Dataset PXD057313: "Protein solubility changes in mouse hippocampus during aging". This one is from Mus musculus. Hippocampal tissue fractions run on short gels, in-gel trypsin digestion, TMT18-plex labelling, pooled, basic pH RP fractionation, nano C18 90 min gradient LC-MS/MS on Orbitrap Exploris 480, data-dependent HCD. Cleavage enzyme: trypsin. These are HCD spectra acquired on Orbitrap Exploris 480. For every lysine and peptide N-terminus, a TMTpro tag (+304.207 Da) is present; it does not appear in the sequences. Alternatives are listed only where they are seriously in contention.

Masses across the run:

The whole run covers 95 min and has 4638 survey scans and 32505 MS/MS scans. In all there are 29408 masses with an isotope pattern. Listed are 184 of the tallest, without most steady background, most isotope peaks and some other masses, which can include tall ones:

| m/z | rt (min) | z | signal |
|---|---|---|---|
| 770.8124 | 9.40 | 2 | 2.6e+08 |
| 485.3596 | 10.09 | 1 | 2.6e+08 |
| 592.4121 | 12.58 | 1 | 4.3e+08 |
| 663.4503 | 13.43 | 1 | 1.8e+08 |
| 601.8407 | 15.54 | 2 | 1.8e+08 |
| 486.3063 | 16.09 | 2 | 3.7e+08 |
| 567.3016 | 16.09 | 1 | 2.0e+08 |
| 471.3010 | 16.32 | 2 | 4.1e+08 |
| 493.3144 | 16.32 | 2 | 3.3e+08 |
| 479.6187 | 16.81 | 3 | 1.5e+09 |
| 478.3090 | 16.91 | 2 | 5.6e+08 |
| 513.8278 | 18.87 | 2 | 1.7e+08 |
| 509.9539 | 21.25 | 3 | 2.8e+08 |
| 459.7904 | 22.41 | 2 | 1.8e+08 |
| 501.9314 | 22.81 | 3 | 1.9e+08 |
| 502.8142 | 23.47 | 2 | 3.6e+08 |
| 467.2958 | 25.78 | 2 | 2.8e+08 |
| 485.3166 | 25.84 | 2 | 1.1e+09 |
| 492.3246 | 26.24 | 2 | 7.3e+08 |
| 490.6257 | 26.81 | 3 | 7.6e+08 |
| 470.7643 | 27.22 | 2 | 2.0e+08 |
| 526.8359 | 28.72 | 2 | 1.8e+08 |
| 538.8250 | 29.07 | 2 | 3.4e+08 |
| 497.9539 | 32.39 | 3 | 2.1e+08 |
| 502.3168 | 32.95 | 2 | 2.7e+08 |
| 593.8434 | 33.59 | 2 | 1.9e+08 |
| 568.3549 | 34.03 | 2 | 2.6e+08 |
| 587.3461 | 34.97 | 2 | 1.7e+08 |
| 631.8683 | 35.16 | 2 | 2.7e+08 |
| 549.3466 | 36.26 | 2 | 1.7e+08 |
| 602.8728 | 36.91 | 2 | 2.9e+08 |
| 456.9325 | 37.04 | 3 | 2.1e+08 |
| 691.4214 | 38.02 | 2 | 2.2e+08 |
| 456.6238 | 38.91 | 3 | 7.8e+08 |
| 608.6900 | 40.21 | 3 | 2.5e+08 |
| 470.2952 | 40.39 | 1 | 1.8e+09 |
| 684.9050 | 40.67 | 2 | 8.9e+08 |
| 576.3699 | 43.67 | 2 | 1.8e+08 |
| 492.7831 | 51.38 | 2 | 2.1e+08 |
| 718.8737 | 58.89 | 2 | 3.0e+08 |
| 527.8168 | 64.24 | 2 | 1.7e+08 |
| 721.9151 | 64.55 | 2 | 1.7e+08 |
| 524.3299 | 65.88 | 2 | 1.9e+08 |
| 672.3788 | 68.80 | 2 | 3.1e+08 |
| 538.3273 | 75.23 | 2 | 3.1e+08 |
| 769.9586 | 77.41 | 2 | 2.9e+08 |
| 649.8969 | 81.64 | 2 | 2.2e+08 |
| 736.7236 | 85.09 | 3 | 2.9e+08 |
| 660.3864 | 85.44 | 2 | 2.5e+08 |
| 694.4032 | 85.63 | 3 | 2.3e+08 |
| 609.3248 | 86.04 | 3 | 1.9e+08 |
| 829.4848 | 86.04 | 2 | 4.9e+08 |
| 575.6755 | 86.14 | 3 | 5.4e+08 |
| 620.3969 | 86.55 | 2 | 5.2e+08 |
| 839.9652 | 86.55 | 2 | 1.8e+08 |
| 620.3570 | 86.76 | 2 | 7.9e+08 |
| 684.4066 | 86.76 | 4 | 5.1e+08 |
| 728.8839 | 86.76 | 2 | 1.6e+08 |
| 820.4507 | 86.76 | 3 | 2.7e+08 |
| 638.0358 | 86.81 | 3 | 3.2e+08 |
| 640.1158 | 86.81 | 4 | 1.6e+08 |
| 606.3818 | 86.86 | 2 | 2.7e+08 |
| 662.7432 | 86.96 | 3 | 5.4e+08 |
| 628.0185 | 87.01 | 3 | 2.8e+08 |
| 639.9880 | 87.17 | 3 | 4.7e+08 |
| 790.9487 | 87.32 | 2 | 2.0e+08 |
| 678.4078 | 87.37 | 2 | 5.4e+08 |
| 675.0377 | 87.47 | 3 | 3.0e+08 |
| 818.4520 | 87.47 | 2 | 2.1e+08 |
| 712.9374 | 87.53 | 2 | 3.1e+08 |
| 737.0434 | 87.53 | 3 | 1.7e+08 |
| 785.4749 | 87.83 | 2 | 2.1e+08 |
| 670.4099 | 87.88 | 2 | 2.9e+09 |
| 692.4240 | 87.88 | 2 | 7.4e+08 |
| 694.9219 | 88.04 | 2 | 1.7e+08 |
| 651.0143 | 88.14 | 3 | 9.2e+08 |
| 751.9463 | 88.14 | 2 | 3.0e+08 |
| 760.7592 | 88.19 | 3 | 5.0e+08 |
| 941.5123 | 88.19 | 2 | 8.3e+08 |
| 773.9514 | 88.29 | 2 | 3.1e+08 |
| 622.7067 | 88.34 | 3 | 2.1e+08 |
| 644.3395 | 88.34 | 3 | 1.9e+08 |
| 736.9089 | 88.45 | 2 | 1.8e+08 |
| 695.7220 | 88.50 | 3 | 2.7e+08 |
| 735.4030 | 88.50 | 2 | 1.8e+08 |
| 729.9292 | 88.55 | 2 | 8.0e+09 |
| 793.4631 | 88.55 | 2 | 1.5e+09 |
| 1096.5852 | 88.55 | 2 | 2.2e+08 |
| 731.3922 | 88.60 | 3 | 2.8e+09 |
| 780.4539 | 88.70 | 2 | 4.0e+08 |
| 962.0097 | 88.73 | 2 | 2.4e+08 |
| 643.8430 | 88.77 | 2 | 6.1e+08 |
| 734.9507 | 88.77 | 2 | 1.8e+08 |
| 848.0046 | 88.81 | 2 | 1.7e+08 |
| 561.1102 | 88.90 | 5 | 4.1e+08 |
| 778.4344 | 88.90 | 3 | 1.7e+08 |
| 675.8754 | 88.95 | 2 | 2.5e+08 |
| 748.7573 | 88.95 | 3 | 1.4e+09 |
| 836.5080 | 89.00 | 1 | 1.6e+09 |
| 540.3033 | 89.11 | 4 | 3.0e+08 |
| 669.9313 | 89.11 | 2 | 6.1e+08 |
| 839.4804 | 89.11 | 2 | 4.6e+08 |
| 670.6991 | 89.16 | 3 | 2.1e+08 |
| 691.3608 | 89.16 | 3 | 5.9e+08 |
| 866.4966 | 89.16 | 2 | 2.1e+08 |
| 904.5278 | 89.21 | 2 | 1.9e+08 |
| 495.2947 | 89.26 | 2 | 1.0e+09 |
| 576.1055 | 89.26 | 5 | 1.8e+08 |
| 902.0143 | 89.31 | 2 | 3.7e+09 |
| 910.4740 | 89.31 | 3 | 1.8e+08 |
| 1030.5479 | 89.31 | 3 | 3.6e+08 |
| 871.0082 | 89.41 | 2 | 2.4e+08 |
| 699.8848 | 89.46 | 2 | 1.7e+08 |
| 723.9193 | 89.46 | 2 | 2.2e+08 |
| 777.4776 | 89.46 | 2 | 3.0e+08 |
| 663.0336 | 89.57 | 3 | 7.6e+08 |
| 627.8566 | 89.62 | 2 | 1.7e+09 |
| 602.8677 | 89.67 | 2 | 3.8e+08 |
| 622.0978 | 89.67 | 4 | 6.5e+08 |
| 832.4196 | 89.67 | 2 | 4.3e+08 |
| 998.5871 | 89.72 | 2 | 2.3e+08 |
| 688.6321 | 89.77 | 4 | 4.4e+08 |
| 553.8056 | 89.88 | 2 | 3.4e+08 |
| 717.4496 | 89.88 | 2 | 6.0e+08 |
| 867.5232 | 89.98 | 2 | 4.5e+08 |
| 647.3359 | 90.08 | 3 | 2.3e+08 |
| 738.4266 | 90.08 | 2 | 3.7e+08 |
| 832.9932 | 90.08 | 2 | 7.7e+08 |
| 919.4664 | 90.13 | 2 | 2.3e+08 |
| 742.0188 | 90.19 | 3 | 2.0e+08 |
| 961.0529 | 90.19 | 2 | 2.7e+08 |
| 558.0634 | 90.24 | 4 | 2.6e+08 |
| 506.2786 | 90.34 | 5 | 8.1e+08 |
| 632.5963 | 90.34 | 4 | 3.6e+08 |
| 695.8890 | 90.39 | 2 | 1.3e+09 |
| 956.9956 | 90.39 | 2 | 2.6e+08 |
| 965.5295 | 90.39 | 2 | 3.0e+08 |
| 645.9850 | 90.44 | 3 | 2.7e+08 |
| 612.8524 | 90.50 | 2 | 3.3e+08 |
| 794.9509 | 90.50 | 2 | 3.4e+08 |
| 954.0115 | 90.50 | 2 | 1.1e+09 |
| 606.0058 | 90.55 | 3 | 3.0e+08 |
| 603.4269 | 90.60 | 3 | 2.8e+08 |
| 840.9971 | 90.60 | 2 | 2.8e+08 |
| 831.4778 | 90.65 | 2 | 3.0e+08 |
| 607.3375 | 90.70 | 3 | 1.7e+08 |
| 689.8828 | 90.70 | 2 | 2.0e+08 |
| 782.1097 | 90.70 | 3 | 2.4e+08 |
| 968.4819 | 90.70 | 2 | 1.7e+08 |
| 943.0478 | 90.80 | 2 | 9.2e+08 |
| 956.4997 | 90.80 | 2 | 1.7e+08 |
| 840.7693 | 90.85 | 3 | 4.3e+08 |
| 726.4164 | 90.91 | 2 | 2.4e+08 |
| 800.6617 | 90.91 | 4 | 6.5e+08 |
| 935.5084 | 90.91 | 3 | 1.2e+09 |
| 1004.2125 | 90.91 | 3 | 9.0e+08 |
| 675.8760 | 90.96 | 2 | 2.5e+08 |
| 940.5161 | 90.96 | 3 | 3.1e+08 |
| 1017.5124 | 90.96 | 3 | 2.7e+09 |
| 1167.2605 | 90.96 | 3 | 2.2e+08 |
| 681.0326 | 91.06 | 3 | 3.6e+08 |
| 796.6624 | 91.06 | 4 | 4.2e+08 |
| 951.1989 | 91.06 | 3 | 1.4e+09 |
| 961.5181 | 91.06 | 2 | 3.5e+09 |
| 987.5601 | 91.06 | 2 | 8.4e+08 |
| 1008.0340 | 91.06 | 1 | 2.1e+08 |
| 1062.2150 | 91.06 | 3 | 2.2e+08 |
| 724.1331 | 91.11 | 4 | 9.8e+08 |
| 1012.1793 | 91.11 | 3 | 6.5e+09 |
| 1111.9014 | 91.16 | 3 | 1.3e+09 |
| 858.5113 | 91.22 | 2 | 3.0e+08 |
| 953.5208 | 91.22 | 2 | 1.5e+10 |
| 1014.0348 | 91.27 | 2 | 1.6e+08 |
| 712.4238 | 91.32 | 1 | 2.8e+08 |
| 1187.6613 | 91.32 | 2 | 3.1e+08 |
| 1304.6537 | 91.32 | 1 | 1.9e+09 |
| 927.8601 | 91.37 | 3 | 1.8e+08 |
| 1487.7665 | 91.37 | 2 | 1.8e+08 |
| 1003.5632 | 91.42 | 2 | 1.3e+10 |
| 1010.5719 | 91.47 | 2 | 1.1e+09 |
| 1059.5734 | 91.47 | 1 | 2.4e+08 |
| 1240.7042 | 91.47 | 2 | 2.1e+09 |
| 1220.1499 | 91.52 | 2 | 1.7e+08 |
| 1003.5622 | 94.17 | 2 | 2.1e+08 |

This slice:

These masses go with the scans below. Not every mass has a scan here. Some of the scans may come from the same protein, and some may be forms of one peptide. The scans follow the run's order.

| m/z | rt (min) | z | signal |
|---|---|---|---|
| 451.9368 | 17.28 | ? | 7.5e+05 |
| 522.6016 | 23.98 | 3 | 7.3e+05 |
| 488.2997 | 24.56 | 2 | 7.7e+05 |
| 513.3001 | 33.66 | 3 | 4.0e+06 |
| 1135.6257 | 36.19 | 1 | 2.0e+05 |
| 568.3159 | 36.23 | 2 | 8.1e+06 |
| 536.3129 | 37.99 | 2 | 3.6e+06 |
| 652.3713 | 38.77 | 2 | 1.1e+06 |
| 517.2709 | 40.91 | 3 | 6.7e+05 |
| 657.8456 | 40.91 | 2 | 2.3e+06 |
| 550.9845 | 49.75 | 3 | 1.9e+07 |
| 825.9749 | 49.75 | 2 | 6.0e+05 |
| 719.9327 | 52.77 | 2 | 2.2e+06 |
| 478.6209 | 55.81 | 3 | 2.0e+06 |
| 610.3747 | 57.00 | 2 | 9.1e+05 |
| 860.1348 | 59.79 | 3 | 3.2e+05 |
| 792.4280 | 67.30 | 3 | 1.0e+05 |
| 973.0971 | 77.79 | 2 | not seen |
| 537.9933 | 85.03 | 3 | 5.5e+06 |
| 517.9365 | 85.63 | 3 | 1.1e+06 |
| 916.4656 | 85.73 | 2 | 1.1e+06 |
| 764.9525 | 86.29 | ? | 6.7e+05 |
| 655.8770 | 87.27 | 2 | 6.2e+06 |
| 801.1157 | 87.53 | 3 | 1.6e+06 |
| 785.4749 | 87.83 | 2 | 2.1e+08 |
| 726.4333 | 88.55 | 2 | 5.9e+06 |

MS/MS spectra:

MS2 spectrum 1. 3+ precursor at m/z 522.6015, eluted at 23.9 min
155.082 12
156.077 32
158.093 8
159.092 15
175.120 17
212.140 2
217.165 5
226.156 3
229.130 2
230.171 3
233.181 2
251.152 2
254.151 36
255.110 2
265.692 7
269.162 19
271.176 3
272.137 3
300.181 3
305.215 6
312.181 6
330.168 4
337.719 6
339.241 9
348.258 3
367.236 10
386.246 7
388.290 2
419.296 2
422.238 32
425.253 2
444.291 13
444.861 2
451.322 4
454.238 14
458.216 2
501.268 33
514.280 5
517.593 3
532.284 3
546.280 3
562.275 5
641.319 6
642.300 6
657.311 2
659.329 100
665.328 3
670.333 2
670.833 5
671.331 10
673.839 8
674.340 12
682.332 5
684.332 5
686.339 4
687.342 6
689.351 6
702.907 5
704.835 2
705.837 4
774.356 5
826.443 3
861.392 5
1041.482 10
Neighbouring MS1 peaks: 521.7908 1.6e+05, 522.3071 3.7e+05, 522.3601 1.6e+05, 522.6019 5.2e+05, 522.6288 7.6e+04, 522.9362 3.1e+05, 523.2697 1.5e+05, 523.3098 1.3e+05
Candidates:
* RPM[Oxidation]SDPSWNR, 99%
Identified fragments: y1 (175.120), y4 (562.275), y5 (659.329), y5++ (330.168), y6 (774.356), y7 (861.392), b5++ (454.238), b7++ (546.280), y1-NH3 (158.093), y2-NH3 (272.137), y3-NH3 (458.216), y5-H2O (641.319), y5-NH3 (642.300), y9-CH4SO (1041.482), b2-NH3++ (271.176), b9-H2O++ (687.342), precursor-CH4SO+++ (501.268), immonium W (159.092), whole tag (305.215)

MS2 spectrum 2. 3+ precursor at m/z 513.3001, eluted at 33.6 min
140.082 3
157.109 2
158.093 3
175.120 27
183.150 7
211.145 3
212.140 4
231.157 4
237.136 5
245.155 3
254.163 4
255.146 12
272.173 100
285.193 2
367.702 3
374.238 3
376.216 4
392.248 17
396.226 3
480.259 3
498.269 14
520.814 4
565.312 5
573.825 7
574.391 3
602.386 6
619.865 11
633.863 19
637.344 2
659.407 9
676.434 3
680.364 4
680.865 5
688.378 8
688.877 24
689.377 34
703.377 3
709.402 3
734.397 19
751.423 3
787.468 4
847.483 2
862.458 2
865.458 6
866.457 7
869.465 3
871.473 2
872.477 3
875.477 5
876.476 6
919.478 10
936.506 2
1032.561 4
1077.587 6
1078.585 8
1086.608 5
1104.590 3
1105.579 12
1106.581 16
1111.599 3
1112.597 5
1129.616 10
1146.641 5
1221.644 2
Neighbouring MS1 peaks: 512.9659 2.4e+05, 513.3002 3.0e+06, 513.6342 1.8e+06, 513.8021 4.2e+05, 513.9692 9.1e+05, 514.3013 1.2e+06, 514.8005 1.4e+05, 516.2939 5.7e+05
Candidates:
* SPLGQPRPEPR, 99%
Identified fragments: y1 (175.120), y2 (272.173), y4 (498.269), y6 (751.423), y6++ (376.216), y8 (936.506), y10 (1146.641), y10++ (573.825), b1 (392.248), b3 (602.386), b4 (659.407), b5 (787.468), b7++ (520.814), b9++ (633.863), y1-H2O (157.109), y1-NH3 (158.093), y2-H2O (254.163), y2-NH3 (255.146), y4-H2O (480.259), y5-NH3 (637.344), y6-NH3 (734.397), y6-NH3++ (367.702), y7-NH3 (862.458), y8-NH3 (919.478), y9-NH3 (1032.561), y10-NH3 (1129.616), y10-NH3++ (565.312), a3 (574.391), internal PL-CO (183.150), internal PL (211.145), internal PLGQ (396.226)

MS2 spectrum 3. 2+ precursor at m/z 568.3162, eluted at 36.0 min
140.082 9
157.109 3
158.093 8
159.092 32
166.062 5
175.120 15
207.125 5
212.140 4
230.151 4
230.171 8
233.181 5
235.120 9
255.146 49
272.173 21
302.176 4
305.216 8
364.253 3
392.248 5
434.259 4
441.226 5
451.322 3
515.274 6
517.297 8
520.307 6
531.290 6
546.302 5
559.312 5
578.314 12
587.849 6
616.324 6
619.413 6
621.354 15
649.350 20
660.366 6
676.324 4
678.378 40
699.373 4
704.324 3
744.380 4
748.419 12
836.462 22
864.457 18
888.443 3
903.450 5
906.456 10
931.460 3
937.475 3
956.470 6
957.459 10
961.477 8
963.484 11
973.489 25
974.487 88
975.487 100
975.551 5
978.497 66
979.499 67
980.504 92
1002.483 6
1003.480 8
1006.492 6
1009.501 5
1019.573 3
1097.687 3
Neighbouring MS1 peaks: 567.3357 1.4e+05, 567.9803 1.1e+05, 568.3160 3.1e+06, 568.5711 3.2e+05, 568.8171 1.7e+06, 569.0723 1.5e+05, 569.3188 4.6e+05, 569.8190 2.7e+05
Candidates:
* SQTGWPR, 99%
Identified fragments: y1 (175.120), y2 (272.173), y4 (515.274), y5 (616.324), y6 (744.380), b1 (392.248), b2 (520.307), b3 (621.354), b4 (678.378), b5 (864.457), y1-H2O (157.109), y1-NH3 (158.093), y2-NH3 (255.146), y3-NH3 (441.226), b4-H2O (660.366), a1 (364.253), a5 (836.462), precursor-H2O++ (559.312), immonium W (159.092), whole tag (305.216)

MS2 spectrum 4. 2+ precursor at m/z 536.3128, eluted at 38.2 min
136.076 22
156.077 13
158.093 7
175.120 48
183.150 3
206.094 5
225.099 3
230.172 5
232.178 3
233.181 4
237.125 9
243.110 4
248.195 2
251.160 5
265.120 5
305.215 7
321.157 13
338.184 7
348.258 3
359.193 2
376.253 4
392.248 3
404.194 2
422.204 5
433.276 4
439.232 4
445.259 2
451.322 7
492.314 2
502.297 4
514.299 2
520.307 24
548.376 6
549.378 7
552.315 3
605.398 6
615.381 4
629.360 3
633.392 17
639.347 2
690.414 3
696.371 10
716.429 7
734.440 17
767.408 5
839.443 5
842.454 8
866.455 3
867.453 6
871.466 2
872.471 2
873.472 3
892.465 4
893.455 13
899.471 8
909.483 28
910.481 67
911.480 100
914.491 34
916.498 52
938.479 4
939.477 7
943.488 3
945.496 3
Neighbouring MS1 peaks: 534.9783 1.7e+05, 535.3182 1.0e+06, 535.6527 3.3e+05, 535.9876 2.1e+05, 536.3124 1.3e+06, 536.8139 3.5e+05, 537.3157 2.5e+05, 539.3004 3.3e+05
Candidates:
* AGSITYR, 99%
Identified fragments: y1 (175.120), y2 (338.184), y3 (439.232), y4 (552.315), y5 (639.347), y6 (696.371), b1 (376.253), b2 (433.276), b3 (520.307), b4 (633.392), b5 (734.440), y1-NH3 (158.093), y2-NH3 (321.157), y3-NH3 (422.204), b3-H2O (502.297), b4-H2O (615.381), b5-H2O (716.429), a1 (348.258), a3 (492.314), a4 (605.398), internal GSIT (359.193), immonium Y (136.076), whole tag (305.215)

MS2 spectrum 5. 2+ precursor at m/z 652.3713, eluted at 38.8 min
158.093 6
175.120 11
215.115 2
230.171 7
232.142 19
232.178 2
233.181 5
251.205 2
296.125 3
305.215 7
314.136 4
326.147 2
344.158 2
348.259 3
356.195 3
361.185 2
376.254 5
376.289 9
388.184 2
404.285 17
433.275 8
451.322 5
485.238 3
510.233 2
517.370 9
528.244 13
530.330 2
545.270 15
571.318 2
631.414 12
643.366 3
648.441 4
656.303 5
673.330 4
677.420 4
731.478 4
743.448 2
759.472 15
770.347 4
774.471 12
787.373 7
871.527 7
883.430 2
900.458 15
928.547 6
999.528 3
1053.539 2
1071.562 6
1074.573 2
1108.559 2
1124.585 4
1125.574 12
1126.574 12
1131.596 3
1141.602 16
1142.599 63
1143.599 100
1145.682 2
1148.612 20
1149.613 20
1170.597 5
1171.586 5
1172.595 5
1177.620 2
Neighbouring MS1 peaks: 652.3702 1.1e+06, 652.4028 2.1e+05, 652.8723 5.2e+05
Candidates:
* VLNQPSEGR, 99%
Identified fragments: y1 (175.120), y2 (232.142), y3 (361.185), y5 (545.270), y6 (673.330), y7 (787.373), y8 (900.458), b1 (404.285), b2 (517.370), b3 (631.414), b4 (759.472), y1-NH3 (158.093), y2-NH3 (215.115), y3-NH3 (344.158), y5-NH3 (528.244), y6-NH3 (656.303), y7-NH3 (770.347), y8-NH3 (883.430), a1 (376.289), a4 (731.478), precursor-H2O++ (643.366), internal PSE-H2O (296.125), internal PSE (314.136), internal LNQ (356.195), whole tag (305.215)

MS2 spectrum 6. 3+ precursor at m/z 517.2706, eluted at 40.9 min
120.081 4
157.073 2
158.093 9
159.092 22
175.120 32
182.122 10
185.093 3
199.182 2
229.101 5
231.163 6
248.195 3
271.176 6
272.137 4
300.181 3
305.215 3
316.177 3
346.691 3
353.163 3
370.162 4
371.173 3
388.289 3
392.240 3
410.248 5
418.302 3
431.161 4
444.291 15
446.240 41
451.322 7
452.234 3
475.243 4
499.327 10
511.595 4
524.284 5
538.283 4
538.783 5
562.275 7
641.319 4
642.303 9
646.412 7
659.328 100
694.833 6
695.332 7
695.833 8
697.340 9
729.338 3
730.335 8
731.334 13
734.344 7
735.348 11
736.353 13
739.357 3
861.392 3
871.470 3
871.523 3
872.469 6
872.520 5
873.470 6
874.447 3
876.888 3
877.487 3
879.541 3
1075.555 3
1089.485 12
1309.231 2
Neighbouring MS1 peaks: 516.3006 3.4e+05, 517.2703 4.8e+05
Compared with scan 1, this peptide measures about 15.99 Da lighter. The peaks in common include scan 1's y1, y4, y5 and y7. Moved by the same mass, divided by the ion's charge: scan 1's b5++ to 446.240, b7++ to 538.283.
Candidates:
* RPMSDPSWNR, 99%
Identified fragments: y1 (175.120), y3 (475.243), y4 (562.275), y5 (659.328), y7 (861.392), y9 (1089.485), b1++ (231.163), b5++ (446.240), b7 (1075.555), b7++ (538.283), y1-NH3 (158.093), y2-NH3 (272.137), y5-H2O (641.319), y5-NH3 (642.303), b2-NH3++ (271.176), b5-NH3 (874.447), precursor-NH3+++ (511.595), internal PS (185.093), internal PM (229.101), internal PSW-H2O (353.163), internal PSW (371.173), internal PMSD (431.161), immonium W (159.092), whole tag (305.215)

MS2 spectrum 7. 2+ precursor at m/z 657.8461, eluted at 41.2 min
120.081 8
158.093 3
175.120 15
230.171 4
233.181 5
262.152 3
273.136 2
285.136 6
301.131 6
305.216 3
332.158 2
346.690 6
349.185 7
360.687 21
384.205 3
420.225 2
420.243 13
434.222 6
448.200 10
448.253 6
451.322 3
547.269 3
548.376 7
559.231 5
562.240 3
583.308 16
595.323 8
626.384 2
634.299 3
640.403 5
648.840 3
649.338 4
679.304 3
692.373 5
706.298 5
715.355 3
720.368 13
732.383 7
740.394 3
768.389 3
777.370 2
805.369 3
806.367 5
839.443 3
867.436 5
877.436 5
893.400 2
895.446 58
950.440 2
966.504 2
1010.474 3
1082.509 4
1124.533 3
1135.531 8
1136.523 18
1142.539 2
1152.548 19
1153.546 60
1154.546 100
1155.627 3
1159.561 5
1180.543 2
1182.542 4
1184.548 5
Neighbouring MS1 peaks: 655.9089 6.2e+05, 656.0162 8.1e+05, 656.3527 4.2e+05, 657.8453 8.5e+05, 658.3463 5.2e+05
Candidates:
* DYHFVSSR, 99%
Identified fragments: y1 (175.120), y2 (262.152), y3 (349.185), y4 (448.253), y5 (595.323), y6 (732.383), y7 (895.446), b1 (420.243), b2 (583.308), b3 (720.368), b4 (867.436), b4++ (434.222), b5 (966.504), y1-NH3 (158.093), y3-NH3 (332.158), y6-NH3 (715.355), y7-H2O (877.436), a3 (692.373), a4 (839.443), precursor-H2O++ (648.840), internal HFV (384.205), internal YHF (448.200), internal YHFV (547.269), immonium F (120.081), whole tag (305.216), precursor-H2O++ isotope (649.338)

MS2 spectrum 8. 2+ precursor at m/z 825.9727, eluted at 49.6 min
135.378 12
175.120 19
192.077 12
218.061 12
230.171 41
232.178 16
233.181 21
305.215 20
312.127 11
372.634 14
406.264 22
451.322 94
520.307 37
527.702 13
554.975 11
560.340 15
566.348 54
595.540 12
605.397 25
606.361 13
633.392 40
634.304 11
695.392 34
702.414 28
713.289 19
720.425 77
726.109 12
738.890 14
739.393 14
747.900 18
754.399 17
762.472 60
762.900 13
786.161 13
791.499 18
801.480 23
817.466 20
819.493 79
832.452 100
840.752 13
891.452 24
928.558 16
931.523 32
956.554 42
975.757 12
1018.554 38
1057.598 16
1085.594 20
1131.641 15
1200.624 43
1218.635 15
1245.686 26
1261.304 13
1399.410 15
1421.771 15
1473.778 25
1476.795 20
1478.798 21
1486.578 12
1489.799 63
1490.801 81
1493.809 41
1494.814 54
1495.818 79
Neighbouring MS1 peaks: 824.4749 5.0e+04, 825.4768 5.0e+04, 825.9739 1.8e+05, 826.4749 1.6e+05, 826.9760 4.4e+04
Candidates:
* TNLSVHEDK, 99%
Identified fragments: y1 (451.322), y2 (566.348), y3 (695.392), y4 (832.452), y5 (931.523), y6 (1018.554), y7 (1131.641), y8 (1245.686), b1 (406.264), b2 (520.307), b3 (633.392), b4 (720.425), b5 (819.493), b6 (956.554), b7 (1085.594), b8 (1200.624), b4-H2O (702.414), b5-H2O (801.480), a3 (605.397), a5 (791.499), a6 (928.558), a7 (1057.598), precursor-NH3++ (817.466), whole tag (305.215)

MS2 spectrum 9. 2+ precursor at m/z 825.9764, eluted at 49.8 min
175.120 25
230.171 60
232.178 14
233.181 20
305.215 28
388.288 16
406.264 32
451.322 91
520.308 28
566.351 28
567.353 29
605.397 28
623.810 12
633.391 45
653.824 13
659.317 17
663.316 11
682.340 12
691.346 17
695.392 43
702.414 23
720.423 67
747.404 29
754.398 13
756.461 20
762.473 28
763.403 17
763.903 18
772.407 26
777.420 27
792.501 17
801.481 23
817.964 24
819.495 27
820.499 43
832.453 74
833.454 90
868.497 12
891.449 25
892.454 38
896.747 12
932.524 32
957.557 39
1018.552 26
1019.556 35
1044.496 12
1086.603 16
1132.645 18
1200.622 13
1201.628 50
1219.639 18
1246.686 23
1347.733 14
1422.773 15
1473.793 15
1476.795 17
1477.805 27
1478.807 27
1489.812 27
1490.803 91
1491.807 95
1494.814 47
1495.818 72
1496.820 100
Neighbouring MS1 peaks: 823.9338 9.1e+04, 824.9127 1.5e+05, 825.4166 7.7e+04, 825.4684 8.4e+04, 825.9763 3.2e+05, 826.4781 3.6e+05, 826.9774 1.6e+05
The same precursor as scan 8 and at about the same time. Recurring here: scan 8's b4, b5, b8, y1, y2, y3, y4 and y6.
Candidates:
* TNLSVHEDK, 99%
Identified fragments: y1 (451.322), y2 (566.351), y3 (695.392), y4 (832.453), y6 (1018.552), b1 (406.264), b2 (520.308), b3 (633.391), b4 (720.423), b5 (819.495), b8 (1200.622), b4-H2O (702.414), b5-H2O (801.481), a3 (605.397), whole tag (305.215)

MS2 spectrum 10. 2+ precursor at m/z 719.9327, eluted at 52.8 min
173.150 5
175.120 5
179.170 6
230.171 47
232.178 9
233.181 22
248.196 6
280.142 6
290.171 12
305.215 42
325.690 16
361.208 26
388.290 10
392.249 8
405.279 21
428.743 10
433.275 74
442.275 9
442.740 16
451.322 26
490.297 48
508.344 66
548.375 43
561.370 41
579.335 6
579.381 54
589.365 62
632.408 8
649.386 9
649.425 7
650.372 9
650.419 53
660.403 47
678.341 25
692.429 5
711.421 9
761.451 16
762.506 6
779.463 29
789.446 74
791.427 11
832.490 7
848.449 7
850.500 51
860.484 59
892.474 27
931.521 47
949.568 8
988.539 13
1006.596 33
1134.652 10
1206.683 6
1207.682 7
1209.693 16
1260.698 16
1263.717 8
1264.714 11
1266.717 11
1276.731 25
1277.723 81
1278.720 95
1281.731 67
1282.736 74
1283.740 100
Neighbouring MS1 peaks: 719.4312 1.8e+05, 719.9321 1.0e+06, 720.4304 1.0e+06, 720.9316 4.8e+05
Candidates:
* QGVAEAAGK, 99%
Identified fragments: y1 (451.322), y2 (508.344), y3 (579.381), y4 (650.419), y5 (779.463), y6 (850.500), y7 (949.568), y8 (1006.596), b1 (433.275), b2 (490.297), b3 (589.365), b4 (660.403), b5 (789.446), b6 (860.484), b7 (931.521), b8 (988.539), y4-H2O (632.408), y5-H2O (761.451), y6-H2O (832.490), a1 (405.279), a3 (561.370), precursor-NH3++ (711.421), whole tag (305.215)

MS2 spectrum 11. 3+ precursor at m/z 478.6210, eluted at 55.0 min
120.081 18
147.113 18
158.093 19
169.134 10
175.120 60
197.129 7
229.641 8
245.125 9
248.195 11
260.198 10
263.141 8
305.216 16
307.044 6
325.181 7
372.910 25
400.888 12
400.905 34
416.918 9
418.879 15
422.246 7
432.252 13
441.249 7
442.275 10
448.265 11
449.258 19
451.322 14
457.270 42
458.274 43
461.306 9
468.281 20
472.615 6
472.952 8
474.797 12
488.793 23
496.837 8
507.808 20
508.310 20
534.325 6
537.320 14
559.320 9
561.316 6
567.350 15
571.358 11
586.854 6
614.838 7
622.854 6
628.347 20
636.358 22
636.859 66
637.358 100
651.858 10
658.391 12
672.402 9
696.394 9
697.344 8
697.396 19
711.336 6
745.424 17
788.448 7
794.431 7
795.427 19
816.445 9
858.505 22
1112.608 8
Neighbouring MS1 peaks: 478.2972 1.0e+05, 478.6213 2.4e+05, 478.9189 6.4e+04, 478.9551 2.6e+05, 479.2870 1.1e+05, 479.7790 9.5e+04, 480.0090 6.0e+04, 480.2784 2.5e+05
Candidates:
* DRLSSLPVSR, 99%
Identified fragments: y1 (175.120), y4 (458.274), y4++ (229.641), y5 (571.358), y6 (658.391), y7 (745.424), y8 (858.505), y9++ (507.808), b5++ (432.252), b6++ (488.793), b7++ (537.320), b8++ (586.854), y1-NH3 (158.093), y2-NH3 (245.125), y4-NH3 (441.249), b2-NH3 (559.320), b3-NH3 (672.402), precursor-H2O+++ (472.615), whole tag (305.216), precursor-H2O+++ isotope (472.952), y9++ isotope (508.310)

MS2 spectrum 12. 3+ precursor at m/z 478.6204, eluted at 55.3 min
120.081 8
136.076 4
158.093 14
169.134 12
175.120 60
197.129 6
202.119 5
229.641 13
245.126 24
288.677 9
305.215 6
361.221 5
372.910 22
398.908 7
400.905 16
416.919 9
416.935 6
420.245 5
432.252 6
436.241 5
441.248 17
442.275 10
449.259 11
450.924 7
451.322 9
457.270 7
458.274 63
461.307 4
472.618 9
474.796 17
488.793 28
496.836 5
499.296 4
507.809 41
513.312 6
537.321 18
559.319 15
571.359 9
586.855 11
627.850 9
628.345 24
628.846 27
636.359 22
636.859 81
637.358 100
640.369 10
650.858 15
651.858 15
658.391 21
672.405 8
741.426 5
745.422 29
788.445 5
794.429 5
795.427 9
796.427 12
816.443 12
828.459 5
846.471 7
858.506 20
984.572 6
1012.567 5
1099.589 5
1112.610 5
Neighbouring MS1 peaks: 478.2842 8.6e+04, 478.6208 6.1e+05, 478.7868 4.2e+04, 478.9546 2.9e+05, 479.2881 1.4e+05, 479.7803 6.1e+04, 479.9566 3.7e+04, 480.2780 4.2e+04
The same precursor as scan 11 and at about the same time. Shared peaks include scan 11's y1, y4, y4++, y5, y6, y7, y8 and y9++.
Candidates:
* DRLSSLPVSR, 99%
Identified fragments: y1 (175.120), y3 (361.221), y4 (458.274), y4++ (229.641), y5 (571.359), y6 (658.391), y7 (745.422), y8 (858.506), y9++ (507.809), b1 (420.245), b2++ (288.677), b5++ (432.252), b6++ (488.793), b7++ (537.321), b8++ (586.855), y1-NH3 (158.093), y2-NH3 (245.126), y4-NH3 (441.248), y9-NH3++ (499.296), b2-NH3 (559.319), b3-NH3 (672.405), b5-NH3 (846.471), precursor-H2O+++ (472.618), internal PV-CO (169.134), internal PV (197.129), whole tag (305.215)

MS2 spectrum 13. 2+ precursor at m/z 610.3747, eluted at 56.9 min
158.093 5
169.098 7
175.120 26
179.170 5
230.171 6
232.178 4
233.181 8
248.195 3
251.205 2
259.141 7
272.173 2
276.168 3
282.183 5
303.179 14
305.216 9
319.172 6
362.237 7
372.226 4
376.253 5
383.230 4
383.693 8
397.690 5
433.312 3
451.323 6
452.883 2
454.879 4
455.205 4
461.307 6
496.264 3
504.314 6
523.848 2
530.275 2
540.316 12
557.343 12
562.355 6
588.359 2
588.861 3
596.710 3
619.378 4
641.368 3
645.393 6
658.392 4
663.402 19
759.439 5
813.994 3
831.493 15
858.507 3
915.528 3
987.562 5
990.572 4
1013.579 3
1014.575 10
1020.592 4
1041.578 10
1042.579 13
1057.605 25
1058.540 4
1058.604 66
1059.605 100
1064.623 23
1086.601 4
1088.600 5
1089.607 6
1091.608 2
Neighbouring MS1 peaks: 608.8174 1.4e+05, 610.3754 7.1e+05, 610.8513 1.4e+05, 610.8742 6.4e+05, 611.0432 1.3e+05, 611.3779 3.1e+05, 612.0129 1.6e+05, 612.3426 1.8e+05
Candidates:
* GVTTPAITR, 99%
Identified fragments: y1 (175.120), y2 (276.168), y5 (557.343), y6 (658.392), y7 (759.439), y8 (858.507), b1 (362.237), b2 (461.307), b3 (562.355), b4 (663.402), b6 (831.493), y1-NH3 (158.093), y2-NH3 (259.141), y3-NH3 (372.226), y5-NH3 (540.316), y6-NH3 (641.368), b4-H2O (645.393), a2 (433.312), internal PAI (282.183), internal TPAI (383.230), whole tag (305.216)

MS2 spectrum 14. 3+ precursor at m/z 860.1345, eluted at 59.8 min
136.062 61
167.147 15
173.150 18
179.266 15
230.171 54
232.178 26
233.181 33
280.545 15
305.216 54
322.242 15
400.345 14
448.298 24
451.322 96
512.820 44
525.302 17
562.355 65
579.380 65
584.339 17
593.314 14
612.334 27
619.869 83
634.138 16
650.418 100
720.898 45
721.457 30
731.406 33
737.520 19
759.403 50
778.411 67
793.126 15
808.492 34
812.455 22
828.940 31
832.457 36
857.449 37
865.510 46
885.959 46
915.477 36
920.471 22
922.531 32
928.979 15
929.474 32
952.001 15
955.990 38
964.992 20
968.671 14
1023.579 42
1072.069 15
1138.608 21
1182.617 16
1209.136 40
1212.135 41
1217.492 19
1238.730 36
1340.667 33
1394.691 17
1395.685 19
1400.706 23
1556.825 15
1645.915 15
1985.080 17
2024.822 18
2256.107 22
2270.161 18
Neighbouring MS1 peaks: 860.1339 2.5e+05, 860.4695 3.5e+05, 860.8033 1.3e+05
Candidates:
* KSAEVDSDDTGGSAAQK, 99%
Identified fragments: y1 (451.322), y2 (579.380), y3 (650.418), y4 (721.457), y5 (808.492), y6 (865.510), y7 (922.531), y8 (1023.579), y9 (1138.608), y11 (1340.667), b1 (737.520), b3++ (448.298), b4++ (512.820), b5++ (562.355), b6 (1238.730), b6++ (619.869), b8++ (720.898), b9++ (778.411), b10++ (828.940), b11++ (857.449), b12++ (885.959), b13++ (929.474), b14++ (964.992), b13-H2O++ (920.471), b14-H2O++ (955.990), whole tag (305.216)

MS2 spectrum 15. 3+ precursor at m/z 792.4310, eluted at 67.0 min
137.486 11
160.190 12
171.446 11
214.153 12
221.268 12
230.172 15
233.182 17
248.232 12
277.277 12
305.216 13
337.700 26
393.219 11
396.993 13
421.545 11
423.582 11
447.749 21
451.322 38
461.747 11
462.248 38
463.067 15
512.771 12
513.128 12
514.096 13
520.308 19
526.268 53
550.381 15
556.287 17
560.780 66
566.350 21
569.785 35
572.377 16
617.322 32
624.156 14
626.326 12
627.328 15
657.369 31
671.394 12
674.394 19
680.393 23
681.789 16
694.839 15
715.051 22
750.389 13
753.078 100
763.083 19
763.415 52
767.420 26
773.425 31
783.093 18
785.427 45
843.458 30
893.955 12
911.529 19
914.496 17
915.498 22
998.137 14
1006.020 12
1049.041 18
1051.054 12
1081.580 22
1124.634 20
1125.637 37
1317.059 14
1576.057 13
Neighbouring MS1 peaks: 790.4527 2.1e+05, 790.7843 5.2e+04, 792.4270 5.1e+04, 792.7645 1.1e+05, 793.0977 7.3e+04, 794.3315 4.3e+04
Candidates:
* SQHQHESLPLAYNDK, 99%
Identified fragments: y1 (451.322), y2 (566.350), y3 (680.393), y4 (843.458), y5 (914.496), y7 (1124.634), b2 (520.308), b3 (657.369), b4 (785.427), b4++ (393.219), b5++ (461.747), b6++ (526.268), b7++ (569.785), b8++ (626.326), b4-H2O (767.420), b7-H2O++ (560.780), b8-H2O++ (617.322), whole tag (305.216)

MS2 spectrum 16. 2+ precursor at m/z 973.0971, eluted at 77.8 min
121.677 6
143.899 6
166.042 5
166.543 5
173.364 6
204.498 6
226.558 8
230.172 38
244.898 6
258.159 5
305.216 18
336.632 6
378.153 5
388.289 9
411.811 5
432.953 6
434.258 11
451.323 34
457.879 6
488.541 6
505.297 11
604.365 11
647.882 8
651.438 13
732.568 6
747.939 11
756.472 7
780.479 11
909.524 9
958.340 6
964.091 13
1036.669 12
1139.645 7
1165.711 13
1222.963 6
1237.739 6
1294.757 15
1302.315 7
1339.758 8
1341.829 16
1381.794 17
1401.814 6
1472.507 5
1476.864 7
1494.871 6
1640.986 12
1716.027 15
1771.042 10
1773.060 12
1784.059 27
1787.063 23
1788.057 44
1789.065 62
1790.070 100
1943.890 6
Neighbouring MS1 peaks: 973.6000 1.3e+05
Candidates:
* EAVKEESIK, 99%
Identified fragments: y1 (451.323), y3 (651.438), y4 (780.479), y5 (909.524), y6 (1341.829), y8++ (756.472), b1 (434.258), b2 (505.297), b3 (604.365), b4 (1036.669), b5 (1165.711), b6 (1294.757), b6++ (647.882), b7 (1381.794), b8 (1494.871), b8++ (747.939), b8-H2O (1476.864), precursor-H2O++ (964.091), whole tag (305.216)

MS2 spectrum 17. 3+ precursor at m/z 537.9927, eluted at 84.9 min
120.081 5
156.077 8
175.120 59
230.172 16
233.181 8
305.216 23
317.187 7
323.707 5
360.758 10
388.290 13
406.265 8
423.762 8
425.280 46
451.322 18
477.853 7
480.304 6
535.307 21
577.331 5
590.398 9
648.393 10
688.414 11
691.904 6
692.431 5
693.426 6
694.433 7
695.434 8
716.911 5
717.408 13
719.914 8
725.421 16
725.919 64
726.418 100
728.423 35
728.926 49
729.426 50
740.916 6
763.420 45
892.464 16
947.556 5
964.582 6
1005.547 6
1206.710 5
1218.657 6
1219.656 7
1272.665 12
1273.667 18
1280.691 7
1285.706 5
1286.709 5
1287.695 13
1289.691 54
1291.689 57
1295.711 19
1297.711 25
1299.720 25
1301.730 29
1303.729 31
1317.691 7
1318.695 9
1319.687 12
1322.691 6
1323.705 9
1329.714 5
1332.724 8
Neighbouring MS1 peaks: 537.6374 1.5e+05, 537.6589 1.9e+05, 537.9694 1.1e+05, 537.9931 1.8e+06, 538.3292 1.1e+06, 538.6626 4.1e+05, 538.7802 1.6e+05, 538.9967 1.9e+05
Candidates:
* TELDELKR, 99%
Identified fragments: y1 (175.120), y3++ (360.758), y4++ (425.280), y5 (964.582), y7 (1206.710), b1 (406.265), b2 (535.307), b3 (648.393), b4 (763.420), b5 (892.464), b6 (1005.547), y2-NH3 (590.398), y5-NH3 (947.556), whole tag (305.216)

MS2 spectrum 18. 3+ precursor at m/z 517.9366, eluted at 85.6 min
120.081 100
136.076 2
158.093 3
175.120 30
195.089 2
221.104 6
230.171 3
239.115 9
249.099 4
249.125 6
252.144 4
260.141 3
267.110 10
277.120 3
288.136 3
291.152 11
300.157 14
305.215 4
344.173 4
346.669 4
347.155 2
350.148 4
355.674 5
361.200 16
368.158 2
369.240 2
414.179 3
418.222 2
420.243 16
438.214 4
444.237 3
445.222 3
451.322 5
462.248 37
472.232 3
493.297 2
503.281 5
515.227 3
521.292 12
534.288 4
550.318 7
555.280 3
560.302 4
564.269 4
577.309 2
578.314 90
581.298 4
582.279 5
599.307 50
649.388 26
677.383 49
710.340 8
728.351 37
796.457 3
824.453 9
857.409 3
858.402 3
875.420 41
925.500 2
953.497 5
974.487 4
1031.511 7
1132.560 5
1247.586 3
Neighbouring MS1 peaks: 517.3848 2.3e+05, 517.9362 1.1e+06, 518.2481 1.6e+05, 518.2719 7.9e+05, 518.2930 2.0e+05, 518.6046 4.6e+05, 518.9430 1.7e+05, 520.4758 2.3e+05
Candidates:
* DTGVFEHTWR, 99%
Identified fragments: y1 (175.120), y2 (361.200), y3 (462.248), y4 (599.307), y4++ (300.157), y5 (728.351), y6 (875.420), y6++ (438.214), y7 (974.487), y8 (1031.511), y9 (1132.560), b1 (420.243), b2 (521.292), b3 (578.314), b4 (677.383), b5 (824.453), b6 (953.497), y1-NH3 (158.093), y2-NH3 (344.173), y3-H2O (444.237), y3-NH3 (445.222), y4-H2O (581.298), y4-NH3 (582.279), y4-H2O++ (291.152), y5-H2O (710.340), y5-H2O++ (355.674), y6-H2O (857.409), b2-H2O (503.281), b3-H2O (560.302), a2 (493.297), a3 (550.318), a4 (649.388), a5 (796.457), a6 (925.500), internal HT-H2O (221.104), internal HT (239.115), internal EH-H2O (249.099), internal FE-CO (249.125), internal TW-CO (260.141), internal EH (267.110), internal FE (277.120), internal TW (288.136), internal EHT-H2O (350.148), internal EHT (368.158), internal FEH (414.179), internal FEHT (515.227), immonium F (120.081), whole tag (305.215)

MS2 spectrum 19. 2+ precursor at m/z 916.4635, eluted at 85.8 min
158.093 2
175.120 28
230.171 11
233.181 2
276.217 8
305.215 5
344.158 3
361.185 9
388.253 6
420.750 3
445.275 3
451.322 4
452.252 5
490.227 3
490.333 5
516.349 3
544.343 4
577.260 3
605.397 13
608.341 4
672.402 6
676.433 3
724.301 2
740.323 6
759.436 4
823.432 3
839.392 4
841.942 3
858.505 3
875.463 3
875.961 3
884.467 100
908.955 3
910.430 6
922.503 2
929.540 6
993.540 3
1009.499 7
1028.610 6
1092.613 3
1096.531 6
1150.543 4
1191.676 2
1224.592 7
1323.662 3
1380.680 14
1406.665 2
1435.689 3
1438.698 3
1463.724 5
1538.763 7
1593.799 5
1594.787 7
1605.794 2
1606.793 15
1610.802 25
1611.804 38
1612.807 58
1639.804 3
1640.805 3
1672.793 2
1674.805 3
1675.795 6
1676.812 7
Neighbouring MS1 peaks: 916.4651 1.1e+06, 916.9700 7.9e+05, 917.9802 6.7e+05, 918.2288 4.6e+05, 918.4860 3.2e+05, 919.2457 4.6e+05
Candidates:
* M[Oxidation]GVQSVAVYSEADR, 99%
Identified fragments: y1 (175.120), y3 (361.185), y4 (490.227), y5 (577.260), y6 (740.323), y7 (839.392), y8 (910.430), y9 (1009.499), y10 (1096.531), y11 (1224.592), y12 (1323.662), y13 (1380.680), b1 (452.252), b3 (608.341), b5 (823.432), b6 (922.503), b7 (993.540), b8 (1092.613), y1-NH3 (158.093), y3-NH3 (344.158), b2-CH4SO (445.275), b3-CH4SO (544.343), b4-CH4SO (672.402), b5-CH4SO (759.436), b6-CH4SO (858.505), b7-CH4SO (929.540), b8-CH4SO (1028.610), b9-CH4SO (1191.676), b13-H2O (1639.804), precursor-CH4SO++ (884.467), whole tag (305.215), b13-H2O isotope (1640.805)

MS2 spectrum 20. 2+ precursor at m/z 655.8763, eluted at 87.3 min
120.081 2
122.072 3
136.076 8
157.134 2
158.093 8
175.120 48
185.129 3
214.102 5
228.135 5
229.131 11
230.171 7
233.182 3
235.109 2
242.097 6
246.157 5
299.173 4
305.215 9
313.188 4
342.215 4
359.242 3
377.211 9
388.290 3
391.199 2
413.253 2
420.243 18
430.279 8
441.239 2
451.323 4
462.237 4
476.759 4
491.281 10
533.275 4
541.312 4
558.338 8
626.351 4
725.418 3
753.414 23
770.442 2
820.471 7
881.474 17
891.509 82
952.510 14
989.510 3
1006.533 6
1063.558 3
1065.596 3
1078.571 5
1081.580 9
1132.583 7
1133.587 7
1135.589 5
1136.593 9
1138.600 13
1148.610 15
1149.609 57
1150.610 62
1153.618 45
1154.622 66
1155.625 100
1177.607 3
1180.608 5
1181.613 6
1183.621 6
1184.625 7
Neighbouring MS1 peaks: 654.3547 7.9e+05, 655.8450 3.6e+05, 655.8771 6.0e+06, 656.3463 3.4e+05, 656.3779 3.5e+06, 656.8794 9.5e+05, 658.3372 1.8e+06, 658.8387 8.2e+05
Candidates:
* DAYVQALAR, 99%
Identified fragments: y1 (175.120), y2 (246.157), y3 (359.242), y4 (430.279), y5 (558.338), y7 (820.471), y8 (891.509), b1 (420.243), b2 (491.281), b4 (753.414), b5 (881.474), b6 (952.510), b7 (1065.596), y1-NH3 (158.093), y2-NH3 (229.131), y3-NH3 (342.215), y4-NH3 (413.253), y5-NH3 (541.312), a3 (626.351), a4 (725.418), internal VQA (299.173), internal QAL (313.188), internal YVQ (391.199), internal AYVQ (462.237), immonium Y (136.076), whole tag (305.215)

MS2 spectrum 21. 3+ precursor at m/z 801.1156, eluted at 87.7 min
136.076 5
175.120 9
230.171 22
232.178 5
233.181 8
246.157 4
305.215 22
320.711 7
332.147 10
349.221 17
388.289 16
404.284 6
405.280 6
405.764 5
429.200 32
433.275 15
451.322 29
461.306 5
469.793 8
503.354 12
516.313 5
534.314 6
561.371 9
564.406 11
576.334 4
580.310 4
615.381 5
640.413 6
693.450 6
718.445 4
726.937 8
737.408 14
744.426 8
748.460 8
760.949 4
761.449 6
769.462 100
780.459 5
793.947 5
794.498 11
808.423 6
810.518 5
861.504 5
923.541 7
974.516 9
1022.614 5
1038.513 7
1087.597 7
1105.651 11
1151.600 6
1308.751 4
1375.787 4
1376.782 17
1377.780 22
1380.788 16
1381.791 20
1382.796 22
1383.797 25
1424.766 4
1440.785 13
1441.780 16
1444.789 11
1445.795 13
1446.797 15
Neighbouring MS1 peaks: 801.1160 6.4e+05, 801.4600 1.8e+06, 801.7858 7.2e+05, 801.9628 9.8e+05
Candidates:
* VVHGLQETSGEVKPPSE, 99%
Identified fragments: y3 (332.147), y4 (429.200), y5 (861.504), b1 (404.284), b2 (503.354), b3 (640.413), b3++ (320.711), b4++ (349.221), b5 (810.518), b5++ (405.764), b6++ (469.793), b7++ (534.314), whole tag (305.215)

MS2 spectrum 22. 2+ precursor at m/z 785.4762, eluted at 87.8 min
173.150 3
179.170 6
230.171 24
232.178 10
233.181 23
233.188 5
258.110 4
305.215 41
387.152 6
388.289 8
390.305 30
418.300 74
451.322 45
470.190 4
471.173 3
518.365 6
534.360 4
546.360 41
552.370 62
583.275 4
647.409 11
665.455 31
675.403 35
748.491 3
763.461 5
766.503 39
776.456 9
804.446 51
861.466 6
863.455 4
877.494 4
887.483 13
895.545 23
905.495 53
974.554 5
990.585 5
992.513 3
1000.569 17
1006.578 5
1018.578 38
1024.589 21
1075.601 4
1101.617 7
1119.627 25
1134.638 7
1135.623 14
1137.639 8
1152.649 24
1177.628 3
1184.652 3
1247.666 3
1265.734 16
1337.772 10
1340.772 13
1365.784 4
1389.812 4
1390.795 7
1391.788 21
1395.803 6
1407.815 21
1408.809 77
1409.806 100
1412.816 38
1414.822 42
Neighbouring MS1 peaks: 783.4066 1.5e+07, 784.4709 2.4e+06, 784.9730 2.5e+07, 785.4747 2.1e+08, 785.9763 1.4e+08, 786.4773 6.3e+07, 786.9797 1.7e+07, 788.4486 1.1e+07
Candidates:
* LQEETLTK, 99%
Identified fragments: y1 (451.322), y2 (552.370), y3 (665.455), y4 (766.503), y5 (895.545), y6 (1024.589), y7 (1152.649), b1 (418.300), b2 (546.360), b3 (675.403), b4 (804.446), b5 (905.495), b6 (1018.578), b7 (1119.627), y2-H2O (534.360), y4-H2O (748.491), y6-H2O (1006.578), y7-H2O (1134.638), y7-NH3 (1135.623), b5-H2O (887.483), b6-H2O (1000.569), b7-H2O (1101.617), a1 (390.305), a2 (518.365), a3 (647.409), a4 (776.456), a5 (877.494), a6 (990.585), internal QE (258.110), internal QEE (387.152), whole tag (305.215)

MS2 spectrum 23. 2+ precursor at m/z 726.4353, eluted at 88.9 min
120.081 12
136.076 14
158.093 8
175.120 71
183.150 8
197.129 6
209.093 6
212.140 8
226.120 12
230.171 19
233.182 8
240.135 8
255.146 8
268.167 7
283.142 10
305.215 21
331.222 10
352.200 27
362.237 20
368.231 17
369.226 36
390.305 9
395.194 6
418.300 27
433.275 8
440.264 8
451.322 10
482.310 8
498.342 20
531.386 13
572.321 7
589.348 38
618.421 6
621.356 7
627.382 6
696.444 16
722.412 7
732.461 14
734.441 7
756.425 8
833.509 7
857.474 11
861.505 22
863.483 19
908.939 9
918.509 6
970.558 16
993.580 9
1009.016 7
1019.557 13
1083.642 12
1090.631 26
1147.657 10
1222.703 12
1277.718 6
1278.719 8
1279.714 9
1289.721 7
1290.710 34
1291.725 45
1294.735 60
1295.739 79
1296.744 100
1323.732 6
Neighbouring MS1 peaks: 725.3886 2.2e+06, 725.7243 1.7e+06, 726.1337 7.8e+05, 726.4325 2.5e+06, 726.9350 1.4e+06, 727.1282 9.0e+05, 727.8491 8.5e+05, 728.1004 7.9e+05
Candidates:
* GPPAETLLPPR, 99%
Identified fragments: y1 (175.120), y3 (369.226), y4 (482.310), y6 (696.444), y9 (993.580), y10 (1090.631), b1 (362.237), b4 (627.382), b5 (756.425), b6 (857.474), b7 (970.558), b8 (1083.642), y1-NH3 (158.093), y2-NH3 (255.146), y3-NH3 (352.200), internal PPAE (395.194), whole tag (305.215)

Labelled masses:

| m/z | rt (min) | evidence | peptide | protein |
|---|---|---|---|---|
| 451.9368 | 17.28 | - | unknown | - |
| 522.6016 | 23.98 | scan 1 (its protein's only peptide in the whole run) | RPM[Oxidation]SDPSWNR | Gapvd1 (rests on one peptide) |
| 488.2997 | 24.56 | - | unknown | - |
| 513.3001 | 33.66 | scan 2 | SPLGQPRPEPR | Ddn |
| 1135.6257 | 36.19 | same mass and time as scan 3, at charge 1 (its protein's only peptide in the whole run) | SQTGWPR | Nudt21 (rests on one peptide) |
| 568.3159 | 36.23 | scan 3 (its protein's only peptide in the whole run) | SQTGWPR | Nudt21 (rests on one peptide) |
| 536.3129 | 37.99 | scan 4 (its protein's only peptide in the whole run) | AGSITYR | Dmwd (rests on one peptide) |
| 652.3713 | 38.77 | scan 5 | VLNQPSEGR | Ddn |
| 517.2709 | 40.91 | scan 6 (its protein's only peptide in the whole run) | RPMSDPSWNR | Gapvd1 (rests on one peptide) |
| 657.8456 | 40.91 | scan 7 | DYHFVSSR | Dlg4 |
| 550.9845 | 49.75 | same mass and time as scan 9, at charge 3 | TNLSVHEDK | Kif5b (or a close relative) |
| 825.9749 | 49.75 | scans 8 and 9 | TNLSVHEDK | Kif5b (or a close relative) |
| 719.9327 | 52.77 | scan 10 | QGVAEAAGK | Snca |
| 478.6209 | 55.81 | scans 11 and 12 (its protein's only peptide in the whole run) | DRLSSLPVSR | Skt (rests on one peptide) |
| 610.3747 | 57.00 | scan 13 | GVTTPAITR | Khdrbs3 |
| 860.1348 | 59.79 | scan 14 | KSAEVDSDDTGGSAAQK | Kif5b |
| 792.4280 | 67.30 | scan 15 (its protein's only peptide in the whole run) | SQHQHESLPLAYNDK | Hecw1 (rests on one peptide) |
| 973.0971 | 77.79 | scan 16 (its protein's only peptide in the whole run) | EAVKEESIK | Opa1 (rests on one peptide) |
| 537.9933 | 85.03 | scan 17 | TELDELKR | Hip1 |
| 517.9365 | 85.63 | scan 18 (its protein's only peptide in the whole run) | DTGVFEHTWR | Urb1 (rests on one peptide) |
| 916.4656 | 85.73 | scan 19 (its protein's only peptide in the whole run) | M[Oxidation]GVQSVAVYSEADR | Mccc1 (rests on one peptide) |
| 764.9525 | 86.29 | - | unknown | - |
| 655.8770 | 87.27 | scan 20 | DAYVQALAR | Arfgef2 (or a close relative) |
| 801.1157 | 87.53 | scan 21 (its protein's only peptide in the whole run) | VVHGLQETSGEVKPPSE | UPF0461 protein C5orf24 homolog (Q80X32) (rests on one peptide) |
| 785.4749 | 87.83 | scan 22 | LQEETLTK | Khdrbs3 |
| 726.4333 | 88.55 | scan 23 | GPPAETLLPPR | Bcan |

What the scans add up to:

- Scans 2 and 5: 2 peptides of Dendrin (Ddn, Q80TS7). These scans cover residues 138-148 and 519-527 of its 710 residues.
- Scans 8, 9 and 14: 2 peptides of Kinesin-1 heavy chain (Kif5b, Q61768). These scans cover residues 151-159 and 813-829 of its 963 residues. 1 of the peptides could also come from a close relative.
- Scans 13 and 22: 2 peptides of KH domain-containing, RNA-binding, signal transduction-associated protein 3 (Khdrbs3, Q9R226). These scans cover residues 87-94 and 196-204 of its 346 residues.